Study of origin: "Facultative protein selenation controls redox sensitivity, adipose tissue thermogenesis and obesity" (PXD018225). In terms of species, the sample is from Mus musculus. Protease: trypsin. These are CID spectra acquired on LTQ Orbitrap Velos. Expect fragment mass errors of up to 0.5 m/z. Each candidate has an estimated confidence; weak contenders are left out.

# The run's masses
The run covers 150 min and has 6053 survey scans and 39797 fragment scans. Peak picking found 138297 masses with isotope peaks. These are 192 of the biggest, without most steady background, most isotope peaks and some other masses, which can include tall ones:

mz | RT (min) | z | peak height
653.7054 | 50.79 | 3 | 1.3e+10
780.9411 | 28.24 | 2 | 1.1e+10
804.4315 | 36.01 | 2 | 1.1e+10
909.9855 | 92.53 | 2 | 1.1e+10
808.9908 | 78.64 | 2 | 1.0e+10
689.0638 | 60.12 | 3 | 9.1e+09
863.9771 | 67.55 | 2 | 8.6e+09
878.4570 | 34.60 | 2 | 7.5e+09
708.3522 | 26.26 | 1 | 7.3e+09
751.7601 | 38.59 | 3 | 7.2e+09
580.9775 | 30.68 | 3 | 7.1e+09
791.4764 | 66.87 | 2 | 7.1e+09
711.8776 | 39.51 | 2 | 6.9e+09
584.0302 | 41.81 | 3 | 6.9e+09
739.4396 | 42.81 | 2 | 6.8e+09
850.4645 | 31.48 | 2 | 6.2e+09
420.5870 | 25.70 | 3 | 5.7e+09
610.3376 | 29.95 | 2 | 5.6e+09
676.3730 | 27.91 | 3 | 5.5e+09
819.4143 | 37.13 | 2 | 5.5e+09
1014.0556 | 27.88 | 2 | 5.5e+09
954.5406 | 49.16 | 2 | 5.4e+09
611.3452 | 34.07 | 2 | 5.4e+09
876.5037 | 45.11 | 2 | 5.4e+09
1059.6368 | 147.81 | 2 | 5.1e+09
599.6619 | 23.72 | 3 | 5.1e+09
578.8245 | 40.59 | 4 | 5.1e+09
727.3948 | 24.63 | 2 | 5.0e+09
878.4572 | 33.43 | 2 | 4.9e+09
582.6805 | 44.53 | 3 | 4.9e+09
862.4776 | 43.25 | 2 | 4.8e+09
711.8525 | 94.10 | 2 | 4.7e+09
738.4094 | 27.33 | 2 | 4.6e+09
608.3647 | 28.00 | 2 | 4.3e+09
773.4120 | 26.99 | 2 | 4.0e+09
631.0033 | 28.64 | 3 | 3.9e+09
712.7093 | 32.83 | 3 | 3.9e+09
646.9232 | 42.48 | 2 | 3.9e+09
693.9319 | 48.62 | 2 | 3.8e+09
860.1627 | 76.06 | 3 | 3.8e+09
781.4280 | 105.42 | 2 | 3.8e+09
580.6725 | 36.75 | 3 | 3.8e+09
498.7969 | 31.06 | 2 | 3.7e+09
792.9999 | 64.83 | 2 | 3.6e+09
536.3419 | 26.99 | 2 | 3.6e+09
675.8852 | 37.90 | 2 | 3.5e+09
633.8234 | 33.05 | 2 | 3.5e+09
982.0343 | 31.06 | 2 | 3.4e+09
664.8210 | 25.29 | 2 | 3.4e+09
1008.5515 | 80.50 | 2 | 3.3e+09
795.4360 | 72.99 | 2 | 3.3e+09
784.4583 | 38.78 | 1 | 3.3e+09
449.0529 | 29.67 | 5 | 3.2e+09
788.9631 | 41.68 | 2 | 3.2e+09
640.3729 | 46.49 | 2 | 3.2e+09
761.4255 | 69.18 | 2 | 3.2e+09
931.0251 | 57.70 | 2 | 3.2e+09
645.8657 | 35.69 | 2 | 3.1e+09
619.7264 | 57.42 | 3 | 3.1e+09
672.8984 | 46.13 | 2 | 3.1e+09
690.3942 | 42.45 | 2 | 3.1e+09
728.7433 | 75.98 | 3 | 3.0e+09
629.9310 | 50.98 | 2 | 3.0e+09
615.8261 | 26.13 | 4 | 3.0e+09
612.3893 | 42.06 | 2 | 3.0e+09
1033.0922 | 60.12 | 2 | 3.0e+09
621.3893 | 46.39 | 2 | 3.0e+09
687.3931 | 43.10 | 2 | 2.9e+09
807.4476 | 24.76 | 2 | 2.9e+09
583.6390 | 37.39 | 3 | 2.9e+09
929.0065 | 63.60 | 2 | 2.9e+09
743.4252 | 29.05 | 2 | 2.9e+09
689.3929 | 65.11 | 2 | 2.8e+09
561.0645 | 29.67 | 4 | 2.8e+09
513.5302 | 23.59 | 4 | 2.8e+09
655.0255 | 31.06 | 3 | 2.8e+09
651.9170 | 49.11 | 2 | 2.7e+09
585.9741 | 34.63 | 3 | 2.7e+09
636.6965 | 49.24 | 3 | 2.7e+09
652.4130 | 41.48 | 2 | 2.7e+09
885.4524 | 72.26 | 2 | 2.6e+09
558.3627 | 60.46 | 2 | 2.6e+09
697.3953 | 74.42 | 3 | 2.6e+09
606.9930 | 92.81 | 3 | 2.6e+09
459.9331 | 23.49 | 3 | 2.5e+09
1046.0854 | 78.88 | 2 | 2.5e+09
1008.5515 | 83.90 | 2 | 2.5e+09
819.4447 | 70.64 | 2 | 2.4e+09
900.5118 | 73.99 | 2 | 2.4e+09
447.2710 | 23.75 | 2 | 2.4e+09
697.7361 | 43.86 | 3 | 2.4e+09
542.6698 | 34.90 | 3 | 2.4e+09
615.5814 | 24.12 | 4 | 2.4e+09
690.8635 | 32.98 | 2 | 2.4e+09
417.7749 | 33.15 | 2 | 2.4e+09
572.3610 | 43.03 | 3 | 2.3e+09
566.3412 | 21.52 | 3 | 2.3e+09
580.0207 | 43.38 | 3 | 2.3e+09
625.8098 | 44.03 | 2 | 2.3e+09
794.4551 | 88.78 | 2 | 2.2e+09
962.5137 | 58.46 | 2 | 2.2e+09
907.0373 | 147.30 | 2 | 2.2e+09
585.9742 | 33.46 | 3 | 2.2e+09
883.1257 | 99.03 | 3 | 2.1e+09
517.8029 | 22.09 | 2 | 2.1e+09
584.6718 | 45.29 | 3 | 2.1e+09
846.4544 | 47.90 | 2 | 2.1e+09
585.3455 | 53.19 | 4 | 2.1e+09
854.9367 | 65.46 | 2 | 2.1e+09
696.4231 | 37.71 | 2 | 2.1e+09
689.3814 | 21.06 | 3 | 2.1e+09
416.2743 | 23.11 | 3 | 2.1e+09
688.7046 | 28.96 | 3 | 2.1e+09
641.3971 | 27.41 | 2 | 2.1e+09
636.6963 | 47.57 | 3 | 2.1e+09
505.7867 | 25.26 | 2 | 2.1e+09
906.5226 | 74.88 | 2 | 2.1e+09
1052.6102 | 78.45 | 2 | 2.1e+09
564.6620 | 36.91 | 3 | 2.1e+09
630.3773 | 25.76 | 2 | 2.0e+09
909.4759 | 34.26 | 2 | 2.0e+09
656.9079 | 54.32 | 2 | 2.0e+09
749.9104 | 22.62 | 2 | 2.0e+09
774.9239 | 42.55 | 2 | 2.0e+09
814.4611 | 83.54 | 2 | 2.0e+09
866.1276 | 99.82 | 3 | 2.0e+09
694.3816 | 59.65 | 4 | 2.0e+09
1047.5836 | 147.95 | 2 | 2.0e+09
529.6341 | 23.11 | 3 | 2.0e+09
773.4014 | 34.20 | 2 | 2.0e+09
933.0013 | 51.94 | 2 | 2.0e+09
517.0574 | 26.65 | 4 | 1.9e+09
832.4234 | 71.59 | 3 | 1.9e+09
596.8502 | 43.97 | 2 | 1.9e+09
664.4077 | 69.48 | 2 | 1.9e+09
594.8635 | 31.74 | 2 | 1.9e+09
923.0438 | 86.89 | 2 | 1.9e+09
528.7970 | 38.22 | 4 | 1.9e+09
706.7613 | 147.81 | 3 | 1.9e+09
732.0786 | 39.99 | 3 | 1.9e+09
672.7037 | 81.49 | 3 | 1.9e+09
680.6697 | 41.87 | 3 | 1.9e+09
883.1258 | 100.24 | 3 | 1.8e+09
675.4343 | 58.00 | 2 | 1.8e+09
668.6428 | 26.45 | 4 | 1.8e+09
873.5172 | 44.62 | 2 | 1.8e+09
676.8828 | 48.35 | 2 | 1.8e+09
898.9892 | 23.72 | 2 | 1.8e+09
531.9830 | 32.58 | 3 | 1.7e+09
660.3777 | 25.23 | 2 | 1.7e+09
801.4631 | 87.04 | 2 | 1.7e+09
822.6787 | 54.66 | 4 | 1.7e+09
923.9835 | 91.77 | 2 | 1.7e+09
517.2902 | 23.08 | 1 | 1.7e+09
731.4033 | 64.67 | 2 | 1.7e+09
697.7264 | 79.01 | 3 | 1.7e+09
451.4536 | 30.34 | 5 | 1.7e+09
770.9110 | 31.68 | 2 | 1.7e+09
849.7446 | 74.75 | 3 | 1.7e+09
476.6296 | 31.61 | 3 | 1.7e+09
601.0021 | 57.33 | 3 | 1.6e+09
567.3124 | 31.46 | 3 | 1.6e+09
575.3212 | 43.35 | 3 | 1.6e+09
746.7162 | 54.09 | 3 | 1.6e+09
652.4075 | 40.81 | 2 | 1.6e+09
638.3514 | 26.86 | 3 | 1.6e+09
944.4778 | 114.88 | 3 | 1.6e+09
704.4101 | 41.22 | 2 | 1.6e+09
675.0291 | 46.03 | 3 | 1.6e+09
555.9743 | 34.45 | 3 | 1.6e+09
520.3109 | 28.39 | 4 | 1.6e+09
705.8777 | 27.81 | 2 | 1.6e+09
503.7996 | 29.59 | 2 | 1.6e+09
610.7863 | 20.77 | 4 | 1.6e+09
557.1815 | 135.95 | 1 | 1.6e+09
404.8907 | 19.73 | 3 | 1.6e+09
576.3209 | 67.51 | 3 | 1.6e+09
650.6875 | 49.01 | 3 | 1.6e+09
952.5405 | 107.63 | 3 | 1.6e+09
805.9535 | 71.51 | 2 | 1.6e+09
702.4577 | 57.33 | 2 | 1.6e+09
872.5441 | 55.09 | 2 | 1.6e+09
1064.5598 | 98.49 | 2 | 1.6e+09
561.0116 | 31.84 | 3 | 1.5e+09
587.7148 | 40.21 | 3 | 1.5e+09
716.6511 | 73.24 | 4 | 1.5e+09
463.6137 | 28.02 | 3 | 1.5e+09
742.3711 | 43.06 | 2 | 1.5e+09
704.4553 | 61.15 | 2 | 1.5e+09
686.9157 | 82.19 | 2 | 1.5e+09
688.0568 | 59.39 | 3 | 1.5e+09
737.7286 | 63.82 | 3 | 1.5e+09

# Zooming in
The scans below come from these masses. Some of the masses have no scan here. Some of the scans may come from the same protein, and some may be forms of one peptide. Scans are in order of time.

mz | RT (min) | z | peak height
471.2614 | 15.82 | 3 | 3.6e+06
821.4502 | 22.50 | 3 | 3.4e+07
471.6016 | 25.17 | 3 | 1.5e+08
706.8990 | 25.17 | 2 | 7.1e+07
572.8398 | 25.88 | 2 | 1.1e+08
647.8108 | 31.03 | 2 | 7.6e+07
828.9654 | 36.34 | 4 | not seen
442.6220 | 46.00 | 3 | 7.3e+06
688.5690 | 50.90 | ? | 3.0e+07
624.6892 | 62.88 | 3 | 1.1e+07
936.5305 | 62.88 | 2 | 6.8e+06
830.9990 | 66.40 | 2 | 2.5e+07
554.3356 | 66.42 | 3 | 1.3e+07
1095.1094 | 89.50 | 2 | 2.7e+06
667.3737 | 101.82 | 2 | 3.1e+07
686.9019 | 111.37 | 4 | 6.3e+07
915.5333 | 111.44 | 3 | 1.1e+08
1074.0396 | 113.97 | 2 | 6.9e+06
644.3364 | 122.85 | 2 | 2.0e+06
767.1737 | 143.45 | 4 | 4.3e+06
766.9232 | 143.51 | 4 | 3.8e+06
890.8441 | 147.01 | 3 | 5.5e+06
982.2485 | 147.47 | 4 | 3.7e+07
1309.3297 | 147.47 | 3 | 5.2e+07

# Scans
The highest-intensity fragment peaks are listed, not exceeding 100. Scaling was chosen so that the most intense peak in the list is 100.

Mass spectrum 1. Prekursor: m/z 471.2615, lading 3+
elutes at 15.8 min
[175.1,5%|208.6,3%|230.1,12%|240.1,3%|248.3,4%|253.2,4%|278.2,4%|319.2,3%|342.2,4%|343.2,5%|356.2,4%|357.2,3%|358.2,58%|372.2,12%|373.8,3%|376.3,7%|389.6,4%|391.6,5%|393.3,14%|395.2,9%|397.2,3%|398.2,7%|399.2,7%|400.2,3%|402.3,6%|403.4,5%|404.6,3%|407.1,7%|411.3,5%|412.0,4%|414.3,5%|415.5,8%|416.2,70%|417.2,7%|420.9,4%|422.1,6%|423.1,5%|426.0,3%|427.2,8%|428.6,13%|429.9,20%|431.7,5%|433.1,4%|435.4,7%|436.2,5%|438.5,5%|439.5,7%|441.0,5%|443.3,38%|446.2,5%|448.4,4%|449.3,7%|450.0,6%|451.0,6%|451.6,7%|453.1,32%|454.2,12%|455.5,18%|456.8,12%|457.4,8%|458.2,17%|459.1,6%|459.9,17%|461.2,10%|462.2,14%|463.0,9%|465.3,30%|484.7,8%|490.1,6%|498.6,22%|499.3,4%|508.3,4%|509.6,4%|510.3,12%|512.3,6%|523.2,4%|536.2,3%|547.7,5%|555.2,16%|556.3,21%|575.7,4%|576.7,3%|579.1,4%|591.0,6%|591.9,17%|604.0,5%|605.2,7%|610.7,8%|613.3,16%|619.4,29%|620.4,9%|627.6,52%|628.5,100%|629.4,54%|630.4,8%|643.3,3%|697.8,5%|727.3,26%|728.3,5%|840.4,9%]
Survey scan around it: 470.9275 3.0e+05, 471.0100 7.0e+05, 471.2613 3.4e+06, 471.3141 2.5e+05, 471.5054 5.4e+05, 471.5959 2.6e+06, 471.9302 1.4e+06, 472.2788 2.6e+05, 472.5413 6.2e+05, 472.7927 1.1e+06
First choice: (+229.16)-YYGNIRPSGR, probability 0.99
Source protein: Inositol 1,4,5-trisphosphate-gated calcium channel ITPR1 (Itpr1, P11881)
Peaks accounted for: y1 = 175.1, y3 = 319.2, y4 = 416.2, y6 2+ = 343.2, y9 2+ = 510.3, b1 = 393.3, b2 = 556.3, b3 = 613.3, b4 = 727.3, b5 = 840.4, b6 2+ = 498.6, b9 2+ = 619.4, y4-H2O = 398.2, parent-H2O 3+ = 465.3, y4 isotope = 417.2, b4 isotope = 728.3

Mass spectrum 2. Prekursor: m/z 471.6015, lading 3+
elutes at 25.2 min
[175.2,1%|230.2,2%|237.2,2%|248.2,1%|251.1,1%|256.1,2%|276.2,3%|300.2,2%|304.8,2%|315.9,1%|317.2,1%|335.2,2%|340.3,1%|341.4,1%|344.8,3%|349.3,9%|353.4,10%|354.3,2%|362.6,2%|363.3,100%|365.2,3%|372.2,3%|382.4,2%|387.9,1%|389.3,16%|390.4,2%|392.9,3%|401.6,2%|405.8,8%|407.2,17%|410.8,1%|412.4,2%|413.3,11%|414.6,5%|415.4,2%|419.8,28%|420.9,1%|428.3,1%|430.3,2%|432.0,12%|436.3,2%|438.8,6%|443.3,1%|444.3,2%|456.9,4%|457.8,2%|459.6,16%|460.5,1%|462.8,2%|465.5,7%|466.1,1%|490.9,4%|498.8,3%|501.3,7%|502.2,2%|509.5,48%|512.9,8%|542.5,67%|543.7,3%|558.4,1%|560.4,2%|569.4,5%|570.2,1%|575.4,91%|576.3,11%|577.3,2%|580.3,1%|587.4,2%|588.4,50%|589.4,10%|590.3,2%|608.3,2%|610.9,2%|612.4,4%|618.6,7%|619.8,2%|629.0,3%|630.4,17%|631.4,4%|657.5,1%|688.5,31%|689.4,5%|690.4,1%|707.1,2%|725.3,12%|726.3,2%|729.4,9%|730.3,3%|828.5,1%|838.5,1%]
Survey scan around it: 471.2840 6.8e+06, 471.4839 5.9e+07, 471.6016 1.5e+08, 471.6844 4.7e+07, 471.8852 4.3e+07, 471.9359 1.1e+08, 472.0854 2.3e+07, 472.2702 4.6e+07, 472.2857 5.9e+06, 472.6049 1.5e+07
First choice: (+229.16)-TGAEHLWLTR, probability 0.99
Source protein: rRNA methyltransferase 2, mitochondrial (Mrm2, Q9CPY0)
Peaks accounted for: y2 = 276.2, y3 = 389.3, y4 = 575.4, y5 = 688.5, y5 2+ = 344.8, y6 2+ = 413.3, b4 = 588.4, b5 = 725.3, b5 2+ = 363.3, b6 2+ = 419.8, b7 2+ = 512.9, b8 2+ = 569.4, y3-NH3 = 372.2, y3 isotope = 390.4, y4 isotope = 576.3, b4 isotope = 589.4, y5 isotope = 689.4, b5 isotope = 726.3

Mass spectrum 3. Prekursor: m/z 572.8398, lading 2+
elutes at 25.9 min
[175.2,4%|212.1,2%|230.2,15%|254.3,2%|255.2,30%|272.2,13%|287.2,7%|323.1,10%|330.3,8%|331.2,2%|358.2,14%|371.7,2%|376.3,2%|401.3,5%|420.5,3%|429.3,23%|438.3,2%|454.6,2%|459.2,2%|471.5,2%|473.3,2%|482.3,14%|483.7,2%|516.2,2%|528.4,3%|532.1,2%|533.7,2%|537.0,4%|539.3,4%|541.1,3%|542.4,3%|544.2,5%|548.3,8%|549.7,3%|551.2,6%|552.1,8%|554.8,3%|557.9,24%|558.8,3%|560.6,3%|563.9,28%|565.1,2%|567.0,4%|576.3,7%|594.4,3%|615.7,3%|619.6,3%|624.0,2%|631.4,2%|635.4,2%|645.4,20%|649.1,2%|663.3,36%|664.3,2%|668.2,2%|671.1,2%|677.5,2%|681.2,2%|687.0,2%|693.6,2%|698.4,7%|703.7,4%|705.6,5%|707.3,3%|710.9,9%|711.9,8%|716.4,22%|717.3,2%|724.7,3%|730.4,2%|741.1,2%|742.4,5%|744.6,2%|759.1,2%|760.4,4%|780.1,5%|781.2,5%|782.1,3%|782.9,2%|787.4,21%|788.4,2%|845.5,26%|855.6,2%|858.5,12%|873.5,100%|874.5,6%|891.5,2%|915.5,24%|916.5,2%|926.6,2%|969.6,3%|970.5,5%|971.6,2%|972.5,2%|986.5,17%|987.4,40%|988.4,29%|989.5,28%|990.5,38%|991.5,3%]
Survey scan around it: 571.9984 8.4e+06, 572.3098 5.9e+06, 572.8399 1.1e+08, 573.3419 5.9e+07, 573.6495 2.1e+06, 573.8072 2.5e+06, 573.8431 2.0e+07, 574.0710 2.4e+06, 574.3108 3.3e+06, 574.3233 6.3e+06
First choice: (+229.16)-GAAFSPIPR, probability 0.99
Source protein: Isoform 2 of Synaptopodin (Synpo, Q8CC35-2) (or a close relative)
Peaks accounted for: y1 = 175.2, y2 = 272.2, y4 = 482.3, y6 = 716.4, y7 = 787.4, y8 = 858.5, b1 = 287.2, b2 = 358.2, b3 = 429.3, b4 = 576.3, b5 = 663.3, b6 = 760.4, b7 = 873.5, b8 = 970.5, y2-NH3 = 255.2, y5-H2O = 551.2, y6-H2O = 698.4, b5-H2O = 645.4, b6-H2O = 742.4, a2 = 330.3, a3 = 401.3, a4 = 548.3, a5 = 635.4, a7 = 845.5, parent-H2O 2+ = 563.9, b5 isotope = 664.3, y6 isotope = 717.3, y7 isotope = 788.4, b7 isotope = 874.5, b8 isotope = 971.6

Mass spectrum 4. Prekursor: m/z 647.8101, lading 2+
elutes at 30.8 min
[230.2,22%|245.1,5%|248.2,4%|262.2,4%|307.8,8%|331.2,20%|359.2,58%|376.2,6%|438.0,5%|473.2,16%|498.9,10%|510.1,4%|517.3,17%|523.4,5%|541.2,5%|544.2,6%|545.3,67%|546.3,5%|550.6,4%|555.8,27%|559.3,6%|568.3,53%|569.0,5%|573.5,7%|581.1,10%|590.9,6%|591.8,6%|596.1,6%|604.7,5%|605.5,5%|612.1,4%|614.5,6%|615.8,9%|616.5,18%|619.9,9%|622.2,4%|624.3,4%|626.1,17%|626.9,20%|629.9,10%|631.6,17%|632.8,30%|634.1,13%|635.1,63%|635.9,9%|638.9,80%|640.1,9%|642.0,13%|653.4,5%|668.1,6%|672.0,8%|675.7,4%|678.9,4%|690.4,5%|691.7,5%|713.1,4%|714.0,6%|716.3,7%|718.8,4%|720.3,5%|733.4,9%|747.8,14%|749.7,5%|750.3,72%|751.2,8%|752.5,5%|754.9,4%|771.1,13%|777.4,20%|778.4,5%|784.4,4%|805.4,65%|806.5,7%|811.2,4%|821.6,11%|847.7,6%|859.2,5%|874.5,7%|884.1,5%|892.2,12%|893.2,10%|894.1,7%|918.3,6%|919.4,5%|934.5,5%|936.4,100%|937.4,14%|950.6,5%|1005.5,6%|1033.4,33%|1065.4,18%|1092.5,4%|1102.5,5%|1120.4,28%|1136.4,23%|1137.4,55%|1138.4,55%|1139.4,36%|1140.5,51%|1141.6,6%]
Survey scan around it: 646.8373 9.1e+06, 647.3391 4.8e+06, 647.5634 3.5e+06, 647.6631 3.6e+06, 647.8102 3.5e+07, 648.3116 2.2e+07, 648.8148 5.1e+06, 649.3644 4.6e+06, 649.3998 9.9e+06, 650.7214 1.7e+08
First choice: (+229.16)-EWPYC(+125.05)SR, probability 0.98
Source protein: Syntaxin-binding protein 3 (Stxbp3, Q60770)
Peaks accounted for: y2 = 262.2, y5 = 750.3, y6 = 936.4, b1 = 359.2, b2 = 545.3, b4 = 805.4, b5 = 1033.4, b6 = 1120.4, y2-NH3 = 245.1, y3-NH3 = 473.2, y6-H2O = 918.3, b3-H2O = 624.3, b6-H2O = 1102.5, a1 = 331.2, a2 = 517.3, a4 = 777.4, a6 = 1092.5, parent-H2O 2+ = 638.9, b2 isotope = 546.3, y5 isotope = 751.2, b4 isotope = 806.5, y6 isotope = 937.4

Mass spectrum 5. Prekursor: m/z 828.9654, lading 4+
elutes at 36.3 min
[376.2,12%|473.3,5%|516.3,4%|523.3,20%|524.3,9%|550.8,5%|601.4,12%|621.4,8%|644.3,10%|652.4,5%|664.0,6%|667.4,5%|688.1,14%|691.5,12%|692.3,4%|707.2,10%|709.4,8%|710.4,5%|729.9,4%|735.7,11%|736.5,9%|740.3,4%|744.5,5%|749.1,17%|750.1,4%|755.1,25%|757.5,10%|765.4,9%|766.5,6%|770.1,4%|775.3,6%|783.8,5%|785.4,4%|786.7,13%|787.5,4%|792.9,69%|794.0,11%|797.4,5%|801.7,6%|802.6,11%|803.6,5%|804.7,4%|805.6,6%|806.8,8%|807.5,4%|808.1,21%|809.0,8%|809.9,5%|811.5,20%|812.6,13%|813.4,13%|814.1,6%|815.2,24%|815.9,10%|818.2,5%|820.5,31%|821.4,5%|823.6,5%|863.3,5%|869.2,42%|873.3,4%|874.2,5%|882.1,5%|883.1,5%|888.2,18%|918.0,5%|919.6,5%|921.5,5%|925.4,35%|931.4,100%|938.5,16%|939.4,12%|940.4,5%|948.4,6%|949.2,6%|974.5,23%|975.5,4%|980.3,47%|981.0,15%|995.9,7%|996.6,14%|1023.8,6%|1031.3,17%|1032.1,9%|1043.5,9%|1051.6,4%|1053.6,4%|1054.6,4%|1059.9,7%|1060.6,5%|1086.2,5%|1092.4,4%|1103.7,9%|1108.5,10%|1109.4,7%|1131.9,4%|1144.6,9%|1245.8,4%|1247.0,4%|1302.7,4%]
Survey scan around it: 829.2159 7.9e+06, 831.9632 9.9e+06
First choice: (+229.16)-K(+229.16)K(+229.16)PNPEPPAVDEAGSGLDNGEFK(+229.16), probability 0.99
Source protein: Proteoglycan 4 (Prg4, Q9JM99)
Peaks accounted for: y1 = 376.2, y2 = 523.3, y3 = 652.4, y4 = 709.4, y5 = 823.6, y6 = 938.5, y7 = 1051.6, y8 = 1108.5, y16 2+ = 918.0, b6 2+ = 691.5, b11 2+ = 931.4, b17 3+ = 792.9, b18 2+ = 1245.8, b19 2+ = 1302.7, b22 3+ = 980.3, b3-H2O = 1023.8, y15 2+ or b19 3+ = 869.2, b13 2+ or y18 2+ = 1031.3, y4 isotope = 710.4, y6 isotope = 939.4, y8 isotope = 1109.4

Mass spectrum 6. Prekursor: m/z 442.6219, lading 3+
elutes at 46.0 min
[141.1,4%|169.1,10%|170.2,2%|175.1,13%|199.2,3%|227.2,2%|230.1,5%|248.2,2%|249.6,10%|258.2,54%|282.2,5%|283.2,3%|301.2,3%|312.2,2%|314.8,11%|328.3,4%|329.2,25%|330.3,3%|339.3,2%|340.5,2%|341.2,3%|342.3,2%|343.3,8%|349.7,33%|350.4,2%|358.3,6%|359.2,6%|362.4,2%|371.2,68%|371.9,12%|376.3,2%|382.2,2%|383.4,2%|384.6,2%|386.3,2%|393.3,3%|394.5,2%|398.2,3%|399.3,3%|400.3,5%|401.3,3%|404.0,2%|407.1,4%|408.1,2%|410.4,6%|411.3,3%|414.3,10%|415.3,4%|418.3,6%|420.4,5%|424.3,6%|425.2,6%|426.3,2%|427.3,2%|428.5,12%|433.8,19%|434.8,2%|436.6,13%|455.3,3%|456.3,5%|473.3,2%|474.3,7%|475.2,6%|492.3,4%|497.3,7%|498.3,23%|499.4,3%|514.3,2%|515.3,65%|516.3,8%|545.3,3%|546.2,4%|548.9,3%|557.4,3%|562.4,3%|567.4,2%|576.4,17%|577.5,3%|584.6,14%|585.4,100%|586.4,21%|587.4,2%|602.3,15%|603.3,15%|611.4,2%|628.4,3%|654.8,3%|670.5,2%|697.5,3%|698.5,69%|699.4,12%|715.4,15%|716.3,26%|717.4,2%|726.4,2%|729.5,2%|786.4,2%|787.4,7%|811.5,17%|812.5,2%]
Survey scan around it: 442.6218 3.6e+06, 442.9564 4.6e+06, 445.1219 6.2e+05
First choice: (+229.16)-ILELLPSRR, probability 0.99
Source protein: rRNA methyltransferase 2, mitochondrial (Mrm2, Q9CPY0)
Peaks accounted for: y1 = 175.1, y3 = 418.3, y4 = 515.3, y4 2+ = 258.2, y5 = 628.4, y5 2+ = 314.8, y6 2+ = 371.2, y8 2+ = 492.3, b1 = 343.3, b2 = 456.3, b3 = 585.4, b4 = 698.5, b4 2+ = 349.7, b5 = 811.5, b8 2+ = 576.4, a3 = 557.4, b7 2+ or y4-NH3 = 498.3, parent-H2O 3+ = 436.6, y4 isotope = 516.3, b3 isotope = 586.4, b4 isotope = 699.4, b5 isotope = 812.5

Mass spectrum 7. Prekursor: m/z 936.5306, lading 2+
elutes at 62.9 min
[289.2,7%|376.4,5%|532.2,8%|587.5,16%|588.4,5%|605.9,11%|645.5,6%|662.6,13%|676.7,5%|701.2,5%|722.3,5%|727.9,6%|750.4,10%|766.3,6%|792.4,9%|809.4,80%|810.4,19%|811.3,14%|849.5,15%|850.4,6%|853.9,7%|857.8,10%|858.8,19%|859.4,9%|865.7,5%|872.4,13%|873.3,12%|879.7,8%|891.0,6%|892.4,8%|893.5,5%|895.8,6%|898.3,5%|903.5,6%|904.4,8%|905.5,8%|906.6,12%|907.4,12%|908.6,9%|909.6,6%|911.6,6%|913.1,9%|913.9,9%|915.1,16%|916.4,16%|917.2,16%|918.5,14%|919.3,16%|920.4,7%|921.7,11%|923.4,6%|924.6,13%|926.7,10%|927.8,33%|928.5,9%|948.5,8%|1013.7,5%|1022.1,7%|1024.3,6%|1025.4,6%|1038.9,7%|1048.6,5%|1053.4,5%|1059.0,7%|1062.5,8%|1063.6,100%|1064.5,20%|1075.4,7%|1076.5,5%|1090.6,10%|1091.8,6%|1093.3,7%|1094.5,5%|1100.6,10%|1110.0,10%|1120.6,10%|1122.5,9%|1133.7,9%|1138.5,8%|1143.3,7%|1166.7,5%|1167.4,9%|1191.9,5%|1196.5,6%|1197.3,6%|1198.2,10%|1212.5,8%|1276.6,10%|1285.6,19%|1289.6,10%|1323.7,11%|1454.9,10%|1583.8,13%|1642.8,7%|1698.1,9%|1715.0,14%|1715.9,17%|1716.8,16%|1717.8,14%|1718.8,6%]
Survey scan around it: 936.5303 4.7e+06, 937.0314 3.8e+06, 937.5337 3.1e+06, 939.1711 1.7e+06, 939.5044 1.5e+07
First choice: (+229.16)-K(+229.16)YVVDFLMENR, probability 0.99
Source protein: Translation initiation factor eIF2B subunit gamma (Eif2b3, B1AUN2)
Peaks accounted for: y2 = 289.2, y6 = 809.4, y7 = 924.6, y9 = 1122.5, y10 = 1285.6, b1 = 587.5, b2 = 750.4, b3 = 849.5, b4 = 948.5, b5 = 1063.6, b6 2+ = 605.9, b7 = 1323.7, b8 = 1454.9, b9 = 1583.8, b10 = 1698.1, y7-NH3 = 907.4, y4-NH3 or b5 2+ = 532.2, b7 2+ or y5 = 662.6, y6-NH3 or b9 2+ = 792.4, parent-H2O 2+ = 927.8, b1 isotope = 588.4, y6 isotope = 810.4, b3 isotope = 850.4, y7-NH3 isotope = 908.6, b5 isotope = 1064.5

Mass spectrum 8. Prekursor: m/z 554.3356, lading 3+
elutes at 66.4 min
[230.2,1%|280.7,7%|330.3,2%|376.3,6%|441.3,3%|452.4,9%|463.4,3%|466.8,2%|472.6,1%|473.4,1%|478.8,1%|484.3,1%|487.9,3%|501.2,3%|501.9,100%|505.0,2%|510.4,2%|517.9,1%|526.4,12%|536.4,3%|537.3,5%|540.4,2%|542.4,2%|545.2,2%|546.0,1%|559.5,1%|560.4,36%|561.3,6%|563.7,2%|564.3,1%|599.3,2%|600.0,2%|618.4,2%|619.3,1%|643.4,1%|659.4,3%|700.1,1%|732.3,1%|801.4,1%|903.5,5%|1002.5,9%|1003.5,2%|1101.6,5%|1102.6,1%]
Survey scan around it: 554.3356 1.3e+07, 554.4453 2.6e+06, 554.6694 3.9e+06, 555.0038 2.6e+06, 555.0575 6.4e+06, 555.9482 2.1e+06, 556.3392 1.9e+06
First choice: (+229.16)-IFQPGMVVPSK(+229.16), probability 0.99
Source protein: Apoptosis-resistant E3 ubiquitin protein ligase 1 (Arel1, Q8CHG5)
Peaks accounted for: y1 = 376.3, y2 = 463.4, y3 = 560.4, y3 2+ = 280.7, y4 = 659.4, y4 2+ = 330.3, b6 = 903.5, b6 2+ = 452.4, b7 = 1002.5, b7 2+ = 501.9, b8 = 1101.6, b9 2+ = 600.0, y3 isotope = 561.3, b7 isotope = 1003.5, b8 isotope = 1102.6

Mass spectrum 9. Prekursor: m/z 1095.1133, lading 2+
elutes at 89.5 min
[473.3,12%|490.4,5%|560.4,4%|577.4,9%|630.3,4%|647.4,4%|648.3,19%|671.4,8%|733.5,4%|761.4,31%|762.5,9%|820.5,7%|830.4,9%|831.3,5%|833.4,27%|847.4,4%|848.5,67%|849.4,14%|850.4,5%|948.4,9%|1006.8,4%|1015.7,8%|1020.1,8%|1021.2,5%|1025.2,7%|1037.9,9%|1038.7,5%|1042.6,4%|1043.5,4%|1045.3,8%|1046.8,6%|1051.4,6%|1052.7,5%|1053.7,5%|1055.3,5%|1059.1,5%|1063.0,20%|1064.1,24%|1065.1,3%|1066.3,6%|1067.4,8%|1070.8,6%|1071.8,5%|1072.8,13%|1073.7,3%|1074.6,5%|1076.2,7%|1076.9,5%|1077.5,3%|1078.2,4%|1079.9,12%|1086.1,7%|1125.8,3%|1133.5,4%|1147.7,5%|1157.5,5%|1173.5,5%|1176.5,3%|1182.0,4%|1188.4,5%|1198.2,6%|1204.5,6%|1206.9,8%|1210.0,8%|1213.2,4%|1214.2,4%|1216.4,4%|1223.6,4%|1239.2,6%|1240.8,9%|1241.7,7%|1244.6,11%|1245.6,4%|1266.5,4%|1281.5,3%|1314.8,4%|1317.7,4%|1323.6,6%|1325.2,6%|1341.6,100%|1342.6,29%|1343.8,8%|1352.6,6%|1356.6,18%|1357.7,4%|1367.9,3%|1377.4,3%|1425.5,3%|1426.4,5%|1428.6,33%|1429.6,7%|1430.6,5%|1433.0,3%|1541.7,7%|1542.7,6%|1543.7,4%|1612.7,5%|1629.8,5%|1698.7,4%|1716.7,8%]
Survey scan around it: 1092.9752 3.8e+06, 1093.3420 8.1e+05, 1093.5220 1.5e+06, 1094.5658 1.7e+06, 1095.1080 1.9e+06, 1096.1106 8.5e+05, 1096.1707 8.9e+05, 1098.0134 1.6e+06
First choice: (+229.16)-LFSALSPPAQDWSSPK(+229.16), probability 0.99
Source protein: Dynein axonemal assembly factor 9 (Dnaaf9, Q7TT23)
Peaks accounted for: y2 = 473.3, y3 = 560.4, y4 = 647.4, y5 = 833.4, y6 = 948.4, y9 = 1244.6, y10 = 1341.6, y10 2+ = 671.4, y11 = 1428.6, y12 = 1541.7, b2 = 490.4, b3 = 577.4, b4 = 648.3, b5 = 761.4, b6 = 848.5, b8 = 1042.6, b11 = 1356.6, b12 = 1542.7, b13 = 1629.8, b14 = 1716.7, y10-H2O = 1323.6, b6-H2O = 830.4, b10-H2O = 1223.6, b14-H2O = 1698.7, a6 = 820.5, b5 isotope = 762.5, b6-H2O isotope = 831.3, b6 isotope = 849.4, y9 isotope = 1245.6, y10 isotope = 1342.6, b11 isotope = 1357.7, y11 isotope = 1429.6, b12 isotope = 1543.7

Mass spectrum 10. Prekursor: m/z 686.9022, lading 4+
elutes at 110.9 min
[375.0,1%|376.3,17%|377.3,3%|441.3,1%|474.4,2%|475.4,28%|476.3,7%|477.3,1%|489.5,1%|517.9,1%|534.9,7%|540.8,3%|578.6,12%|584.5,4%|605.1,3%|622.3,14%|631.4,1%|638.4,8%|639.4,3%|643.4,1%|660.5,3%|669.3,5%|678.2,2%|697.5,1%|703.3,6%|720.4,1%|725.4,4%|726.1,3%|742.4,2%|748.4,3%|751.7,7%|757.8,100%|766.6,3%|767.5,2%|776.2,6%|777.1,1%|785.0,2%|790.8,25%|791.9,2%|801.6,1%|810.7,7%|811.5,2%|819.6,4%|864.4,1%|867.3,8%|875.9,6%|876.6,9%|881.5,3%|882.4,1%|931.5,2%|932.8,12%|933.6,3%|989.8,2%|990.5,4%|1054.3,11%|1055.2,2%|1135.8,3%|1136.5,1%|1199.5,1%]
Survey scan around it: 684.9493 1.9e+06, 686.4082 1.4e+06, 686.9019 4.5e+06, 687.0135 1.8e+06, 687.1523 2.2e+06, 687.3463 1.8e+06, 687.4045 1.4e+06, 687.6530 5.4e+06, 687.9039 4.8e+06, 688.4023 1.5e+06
First choice: (+229.16)-YLLQHQPVQLTSLLDQYVK(+229.16), probability 0.99
Source protein: Large ribosomal subunit protein uL10m (Mrpl10, Q3TBW2)
Peaks accounted for: y1 = 376.3, y2 = 475.4, y3 = 638.4, y4 = 766.6, y5 = 881.5, b8 2+ = 605.1, b10 2+ = 725.4, b11 2+ = 776.2, b12 2+ = 819.6, b14 2+ = 932.8, b16 2+ = 1054.3, b17 2+ = 1135.8, b17 3+ = 757.8, y4-H2O = 748.4, y13 2+ or b13-H2O 2+ = 867.3, y1 isotope = 377.3, y2 isotope = 476.3, y3 isotope = 639.4, y5 isotope = 882.4

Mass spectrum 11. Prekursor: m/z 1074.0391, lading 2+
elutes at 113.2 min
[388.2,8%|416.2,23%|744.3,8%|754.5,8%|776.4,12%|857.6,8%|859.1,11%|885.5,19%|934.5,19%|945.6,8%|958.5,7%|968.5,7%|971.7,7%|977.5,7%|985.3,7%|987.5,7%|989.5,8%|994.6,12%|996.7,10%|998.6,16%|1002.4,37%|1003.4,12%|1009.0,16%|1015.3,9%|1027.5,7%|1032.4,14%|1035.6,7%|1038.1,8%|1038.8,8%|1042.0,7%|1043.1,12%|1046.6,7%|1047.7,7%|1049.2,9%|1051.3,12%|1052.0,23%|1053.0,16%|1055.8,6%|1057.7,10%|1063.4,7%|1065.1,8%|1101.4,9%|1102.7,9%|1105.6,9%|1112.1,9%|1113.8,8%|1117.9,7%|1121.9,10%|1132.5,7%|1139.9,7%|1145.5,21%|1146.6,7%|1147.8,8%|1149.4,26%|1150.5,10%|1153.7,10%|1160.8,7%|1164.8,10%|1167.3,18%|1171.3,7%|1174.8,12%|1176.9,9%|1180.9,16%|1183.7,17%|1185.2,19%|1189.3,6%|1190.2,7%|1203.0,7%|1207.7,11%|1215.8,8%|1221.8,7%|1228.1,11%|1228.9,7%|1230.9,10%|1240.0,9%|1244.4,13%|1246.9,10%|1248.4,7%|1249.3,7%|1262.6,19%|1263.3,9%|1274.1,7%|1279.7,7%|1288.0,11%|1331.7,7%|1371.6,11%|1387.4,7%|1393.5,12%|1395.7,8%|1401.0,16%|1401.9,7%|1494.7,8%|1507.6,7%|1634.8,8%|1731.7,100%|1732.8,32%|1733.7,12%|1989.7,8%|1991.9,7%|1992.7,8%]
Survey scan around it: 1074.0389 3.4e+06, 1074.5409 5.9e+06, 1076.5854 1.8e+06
First choice: (+229.16)-WPQIMIFPEGTC(+125.05)TNR, probability 0.99
Source protein: Lysophosphatidylcholine acyltransferase 1 (Lpcat1, Q3TFD2)
Peaks accounted for: y6 = 776.4, y8 = 1002.4, y9 = 1149.4, y10 = 1262.6, y11 = 1393.5, y13 = 1634.8, y14 = 1731.7, b1 = 416.2, b4 = 754.5, b5 = 885.5, b6 = 998.6, b7 = 1145.5, b9 = 1371.6, y8-NH3 = 985.3, y9-NH3 = 1132.5, a1 = 388.2, parent-H2O 2+ = 1065.1, y8 isotope = 1003.4, b7 isotope = 1146.6, y9 isotope = 1150.5, y14 isotope = 1732.8

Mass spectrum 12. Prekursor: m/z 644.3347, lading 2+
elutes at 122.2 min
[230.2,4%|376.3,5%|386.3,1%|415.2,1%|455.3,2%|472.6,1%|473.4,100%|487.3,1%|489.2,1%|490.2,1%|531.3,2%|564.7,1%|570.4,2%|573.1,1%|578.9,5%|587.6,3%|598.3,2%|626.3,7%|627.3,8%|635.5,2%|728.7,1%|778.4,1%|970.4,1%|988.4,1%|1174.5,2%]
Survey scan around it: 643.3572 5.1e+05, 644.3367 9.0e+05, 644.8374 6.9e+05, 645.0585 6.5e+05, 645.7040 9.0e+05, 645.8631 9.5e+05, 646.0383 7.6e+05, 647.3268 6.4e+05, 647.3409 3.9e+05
First choice: unknown

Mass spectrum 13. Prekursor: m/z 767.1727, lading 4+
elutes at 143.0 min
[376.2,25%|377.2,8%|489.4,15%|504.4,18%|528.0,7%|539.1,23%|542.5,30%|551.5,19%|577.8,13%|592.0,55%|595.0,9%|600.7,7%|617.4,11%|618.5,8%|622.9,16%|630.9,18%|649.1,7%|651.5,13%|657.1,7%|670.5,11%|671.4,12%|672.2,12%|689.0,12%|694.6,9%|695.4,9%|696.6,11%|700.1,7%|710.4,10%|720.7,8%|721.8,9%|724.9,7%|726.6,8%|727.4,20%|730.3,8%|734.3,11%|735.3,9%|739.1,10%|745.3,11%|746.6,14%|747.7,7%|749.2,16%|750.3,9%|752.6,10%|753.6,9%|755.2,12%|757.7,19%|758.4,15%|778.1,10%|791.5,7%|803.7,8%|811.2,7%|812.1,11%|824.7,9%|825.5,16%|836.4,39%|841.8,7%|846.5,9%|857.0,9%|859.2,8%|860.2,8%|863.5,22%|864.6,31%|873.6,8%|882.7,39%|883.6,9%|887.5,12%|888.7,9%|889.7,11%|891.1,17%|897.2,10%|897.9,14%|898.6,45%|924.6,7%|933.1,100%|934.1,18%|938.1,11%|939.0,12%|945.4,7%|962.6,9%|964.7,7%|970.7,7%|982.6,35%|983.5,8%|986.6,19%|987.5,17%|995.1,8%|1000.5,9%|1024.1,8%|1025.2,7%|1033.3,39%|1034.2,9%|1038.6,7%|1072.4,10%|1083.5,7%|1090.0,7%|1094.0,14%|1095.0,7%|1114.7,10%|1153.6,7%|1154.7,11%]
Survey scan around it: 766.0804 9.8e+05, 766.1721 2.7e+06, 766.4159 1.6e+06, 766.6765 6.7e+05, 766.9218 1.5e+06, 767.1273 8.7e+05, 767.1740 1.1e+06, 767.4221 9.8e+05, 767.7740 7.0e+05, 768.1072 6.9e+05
First choice: (+229.16)-TALGVSELTVTDLFQAIDQEDK(+229.16)GR via the M+1 peak, probability 0.95
Source protein: Lysophosphatidylcholine acyltransferase 1 (Lpcat1, Q3TFD2)
Peaks accounted for: y13 2+ = 882.7, y14 2+ = 933.1, y15 2+ = 982.6, y16 2+ = 1033.3, b5 = 671.4, b6 = 758.4, b7 = 887.5, b8 = 1000.5, b17 2+ = 995.1, y13-H2O 2+ = 873.6, b9-H2O = 1083.5

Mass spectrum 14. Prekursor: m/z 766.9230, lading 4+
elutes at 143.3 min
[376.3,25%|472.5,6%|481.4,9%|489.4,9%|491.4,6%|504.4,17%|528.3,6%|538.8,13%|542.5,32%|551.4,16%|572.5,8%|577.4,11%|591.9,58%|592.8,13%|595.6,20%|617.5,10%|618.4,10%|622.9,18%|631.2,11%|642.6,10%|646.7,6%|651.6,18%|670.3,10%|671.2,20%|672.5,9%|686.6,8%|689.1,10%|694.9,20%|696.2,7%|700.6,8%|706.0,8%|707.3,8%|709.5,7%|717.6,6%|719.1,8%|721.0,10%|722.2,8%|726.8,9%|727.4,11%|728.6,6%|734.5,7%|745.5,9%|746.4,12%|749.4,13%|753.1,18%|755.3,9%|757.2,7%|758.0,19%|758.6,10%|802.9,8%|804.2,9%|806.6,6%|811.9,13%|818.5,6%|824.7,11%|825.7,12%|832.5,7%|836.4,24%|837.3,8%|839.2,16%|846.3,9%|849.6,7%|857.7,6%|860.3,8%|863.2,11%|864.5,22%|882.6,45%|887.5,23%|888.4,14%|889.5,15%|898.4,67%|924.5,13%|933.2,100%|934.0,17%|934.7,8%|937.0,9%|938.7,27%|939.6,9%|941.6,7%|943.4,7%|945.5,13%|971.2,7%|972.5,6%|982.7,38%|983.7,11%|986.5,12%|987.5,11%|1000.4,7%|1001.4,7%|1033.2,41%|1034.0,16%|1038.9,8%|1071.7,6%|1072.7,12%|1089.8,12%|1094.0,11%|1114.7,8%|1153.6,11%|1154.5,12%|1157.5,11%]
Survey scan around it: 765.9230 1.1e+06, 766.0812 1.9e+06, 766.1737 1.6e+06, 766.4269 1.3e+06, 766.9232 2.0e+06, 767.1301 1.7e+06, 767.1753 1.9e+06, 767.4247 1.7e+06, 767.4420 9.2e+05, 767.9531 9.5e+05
First choice: (+229.16)-TALGVSELTVTDLFQAIDQEDK(+229.16)GR, probability 0.99
Source protein: Lysophosphatidylcholine acyltransferase 1 (Lpcat1, Q3TFD2)
Peaks accounted for: y13 2+ = 882.6, y14 2+ = 933.2, y15 2+ = 982.7, y16 2+ = 1033.2, y17 2+ = 1089.8, b7 = 887.5, b8 = 1000.4, b14 2+ = 839.2, b16 2+ = 938.7, b7 isotope = 888.4

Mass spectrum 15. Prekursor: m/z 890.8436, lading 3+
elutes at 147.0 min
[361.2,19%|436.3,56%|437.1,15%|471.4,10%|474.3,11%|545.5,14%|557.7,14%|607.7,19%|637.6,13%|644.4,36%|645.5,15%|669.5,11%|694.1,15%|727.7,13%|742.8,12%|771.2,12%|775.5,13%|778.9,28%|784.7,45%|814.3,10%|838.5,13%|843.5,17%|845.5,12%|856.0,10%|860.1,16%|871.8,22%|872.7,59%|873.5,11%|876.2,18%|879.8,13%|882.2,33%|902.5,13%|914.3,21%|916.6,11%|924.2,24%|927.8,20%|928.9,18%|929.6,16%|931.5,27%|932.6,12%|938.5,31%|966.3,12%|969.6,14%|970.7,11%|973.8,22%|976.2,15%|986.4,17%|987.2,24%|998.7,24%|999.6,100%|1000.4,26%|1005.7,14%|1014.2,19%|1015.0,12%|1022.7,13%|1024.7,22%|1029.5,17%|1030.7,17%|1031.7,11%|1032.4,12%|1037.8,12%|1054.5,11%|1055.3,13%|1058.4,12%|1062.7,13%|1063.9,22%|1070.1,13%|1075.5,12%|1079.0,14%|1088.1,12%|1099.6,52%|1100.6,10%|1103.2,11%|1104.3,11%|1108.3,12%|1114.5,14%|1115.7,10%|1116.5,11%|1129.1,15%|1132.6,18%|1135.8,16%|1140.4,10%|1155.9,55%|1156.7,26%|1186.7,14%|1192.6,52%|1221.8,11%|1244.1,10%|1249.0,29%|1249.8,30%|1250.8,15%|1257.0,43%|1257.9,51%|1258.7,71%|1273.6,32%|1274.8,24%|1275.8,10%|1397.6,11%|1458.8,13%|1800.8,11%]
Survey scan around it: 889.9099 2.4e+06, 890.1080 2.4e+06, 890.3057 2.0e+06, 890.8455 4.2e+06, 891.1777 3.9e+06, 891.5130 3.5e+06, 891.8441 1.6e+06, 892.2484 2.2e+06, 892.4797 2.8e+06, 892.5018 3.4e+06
First choice: (+229.16)-MIAVC(+125.05)QNVALSAEDK(+229.16)LLLR, probability 0.99
Source protein: Large ribosomal subunit protein uL10m (Mrpl10, Q3TBW2)
Peaks accounted for: y5 = 871.8, y5 2+ = 436.3, y8 = 1186.7, y9 = 1273.6, y9 2+ = 637.6, y10 2+ = 694.1, y15 2+ = 1014.2, y16 2+ = 1063.9, y18 2+ = 1155.9, b1 = 361.2, b2 = 474.3, b4 = 644.4, b7 = 1114.5, b10 = 1397.6, b15 2+ = 1079.0, b16 2+ = 1135.8, b17 2+ = 1192.6, b18 2+ = 1249.0, y6-NH3 = 969.6, b4 isotope = 645.5, y6-NH3 isotope = 970.7, y9 isotope = 1274.8

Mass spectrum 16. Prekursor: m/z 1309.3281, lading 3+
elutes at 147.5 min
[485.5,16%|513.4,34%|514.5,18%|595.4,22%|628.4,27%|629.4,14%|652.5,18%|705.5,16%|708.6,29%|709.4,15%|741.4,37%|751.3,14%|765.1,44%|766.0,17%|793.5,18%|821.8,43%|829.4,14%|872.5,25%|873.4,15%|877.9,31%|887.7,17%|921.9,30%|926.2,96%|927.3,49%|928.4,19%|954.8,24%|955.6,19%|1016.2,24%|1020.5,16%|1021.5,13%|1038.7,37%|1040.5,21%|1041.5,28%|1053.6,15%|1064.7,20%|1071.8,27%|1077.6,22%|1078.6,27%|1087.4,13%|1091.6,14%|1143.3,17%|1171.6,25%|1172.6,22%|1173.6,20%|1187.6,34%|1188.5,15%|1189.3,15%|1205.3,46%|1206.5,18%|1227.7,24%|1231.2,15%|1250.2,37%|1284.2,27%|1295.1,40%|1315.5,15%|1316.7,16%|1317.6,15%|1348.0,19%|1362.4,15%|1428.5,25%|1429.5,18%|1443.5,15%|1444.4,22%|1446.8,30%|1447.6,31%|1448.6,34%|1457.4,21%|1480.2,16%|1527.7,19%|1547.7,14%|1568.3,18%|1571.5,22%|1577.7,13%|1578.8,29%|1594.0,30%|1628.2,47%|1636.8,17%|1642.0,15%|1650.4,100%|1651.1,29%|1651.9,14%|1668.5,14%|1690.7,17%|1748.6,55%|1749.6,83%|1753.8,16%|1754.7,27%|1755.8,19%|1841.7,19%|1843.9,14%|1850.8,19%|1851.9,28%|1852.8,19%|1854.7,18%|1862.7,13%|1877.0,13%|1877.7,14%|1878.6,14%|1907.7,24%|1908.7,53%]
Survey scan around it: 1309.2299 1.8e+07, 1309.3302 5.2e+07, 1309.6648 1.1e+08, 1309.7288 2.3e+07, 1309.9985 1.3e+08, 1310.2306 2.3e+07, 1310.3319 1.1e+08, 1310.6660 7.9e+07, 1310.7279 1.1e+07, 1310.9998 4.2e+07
First choice: (+229.16)-DHLPTPGEEPLILM(+15.99)C(+125.05)GPPPMIQFAC(+125.05)LPNLER via the M+2 peak, probability 0.85; or (+229.16)-DHLPTPGEEPLILM(+15.99)C(+125.05)GPPPMIQ(+0.98)FAC(+125.05)LPNLER via the M+1 peak, probability 0.05
Either deamidation, or the instrument picked a heavier isotope.
Source protein: NADH-cytochrome b5 reductase 3 (Cyb5r3, Q9DCN2)
Fragments explained for the leading candidate: y5 = 628.4, y6 = 741.4, y7 2+ = 485.5, y8 = 1040.5, y9 = 1187.6, y10 = 1315.5, y11 = 1428.5, y14 = 1753.8, y15 = 1850.8, y15 2+ = 926.2, y16 2+ = 954.8, b3 = 595.4, b5 = 793.5, b9 = 1205.3, b11 2+ = 708.6, b12 2+ = 765.1, b13 = 1642.0, b13 2+ = 821.8, b6-H2O = 872.5, y5 isotope = 629.4, b6-H2O isotope = 873.4, y9 isotope = 1188.5, b9 isotope = 1206.5, y11 isotope = 1429.5

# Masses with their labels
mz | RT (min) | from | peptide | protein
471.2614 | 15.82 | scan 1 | (+229.16)-YYGNIRPSGR | Itpr1
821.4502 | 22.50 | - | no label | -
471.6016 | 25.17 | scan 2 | (+229.16)-TGAEHLWLTR | Mrm2
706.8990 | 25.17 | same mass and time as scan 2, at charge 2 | (+229.16)-TGAEHLWLTR | Mrm2
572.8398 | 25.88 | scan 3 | (+229.16)-GAAFSPIPR | Synpo (or a close relative)
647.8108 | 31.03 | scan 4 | (+229.16)-EWPYC(+125.05)SR | Stxbp3
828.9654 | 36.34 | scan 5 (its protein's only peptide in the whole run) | (+229.16)-K(+229.16)K(+229.16)PNPEPPAVDEAGSGLDNGEFK(+229.16) | Prg4 (rests on one peptide)
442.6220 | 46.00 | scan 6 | (+229.16)-ILELLPSRR | Mrm2
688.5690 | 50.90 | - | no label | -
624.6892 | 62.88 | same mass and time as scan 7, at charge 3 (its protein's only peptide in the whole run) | (+229.16)-K(+229.16)YVVDFLMENR | Eif2b3 (rests on one peptide)
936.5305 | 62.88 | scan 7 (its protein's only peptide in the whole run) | (+229.16)-K(+229.16)YVVDFLMENR | Eif2b3 (rests on one peptide)
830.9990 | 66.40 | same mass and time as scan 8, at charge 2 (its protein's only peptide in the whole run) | (+229.16)-IFQPGMVVPSK(+229.16) | Arel1 (rests on one peptide)
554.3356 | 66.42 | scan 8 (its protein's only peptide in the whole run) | (+229.16)-IFQPGMVVPSK(+229.16) | Arel1 (rests on one peptide)
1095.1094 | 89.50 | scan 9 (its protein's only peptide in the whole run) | (+229.16)-LFSALSPPAQDWSSPK(+229.16) | Dnaaf9 (rests on one peptide)
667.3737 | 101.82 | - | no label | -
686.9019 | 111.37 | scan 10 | (+229.16)-YLLQHQPVQLTSLLDQYVK(+229.16) | Mrpl10
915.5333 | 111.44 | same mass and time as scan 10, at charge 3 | (+229.16)-YLLQHQPVQLTSLLDQYVK(+229.16) | Mrpl10
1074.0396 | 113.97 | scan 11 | (+229.16)-WPQIMIFPEGTC(+125.05)TNR | Lpcat1
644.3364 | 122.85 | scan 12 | no label | -
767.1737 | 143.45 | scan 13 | (+229.16)-TALGVSELTVTDLFQAIDQEDK(+229.16)GR via the M+1 peak | Lpcat1
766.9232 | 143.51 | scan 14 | (+229.16)-TALGVSELTVTDLFQAIDQEDK(+229.16)GR | Lpcat1
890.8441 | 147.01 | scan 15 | (+229.16)-MIAVC(+125.05)QNVALSAEDK(+229.16)LLLR | Mrpl10
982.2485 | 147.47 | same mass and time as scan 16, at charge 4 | (+229.16)-DHLPTPGEEPLILM(+15.99)C(+125.05)GPPPMIQFAC(+125.05)LPNLER via the M+2 peak | Cyb5r3
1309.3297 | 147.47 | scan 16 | (+229.16)-DHLPTPGEEPLILM(+15.99)C(+125.05)GPPPMIQFAC(+125.05)LPNLER via the M+2 peak | Cyb5r3

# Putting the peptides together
- Scans 2 and 6: 2 peptides of rRNA methyltransferase 2, mitochondrial (Mrm2, Q9CPY0). These scans cover residues 28-37 and 139-147 of its 246 residues.
- Scans 10 and 15: 2 peptides of Large ribosomal subunit protein uL10m (Mrpl10, Q3TBW2). These scans cover residues 95-113 and 220-238 of its 262 residues.
- Scans 11, 13 and 14: 2 peptides of Lysophosphatidylcholine acyltransferase 1 (Lpcat1, Q3TFD2). These scans cover residues 200-214 and 447-470 of its 534 residues.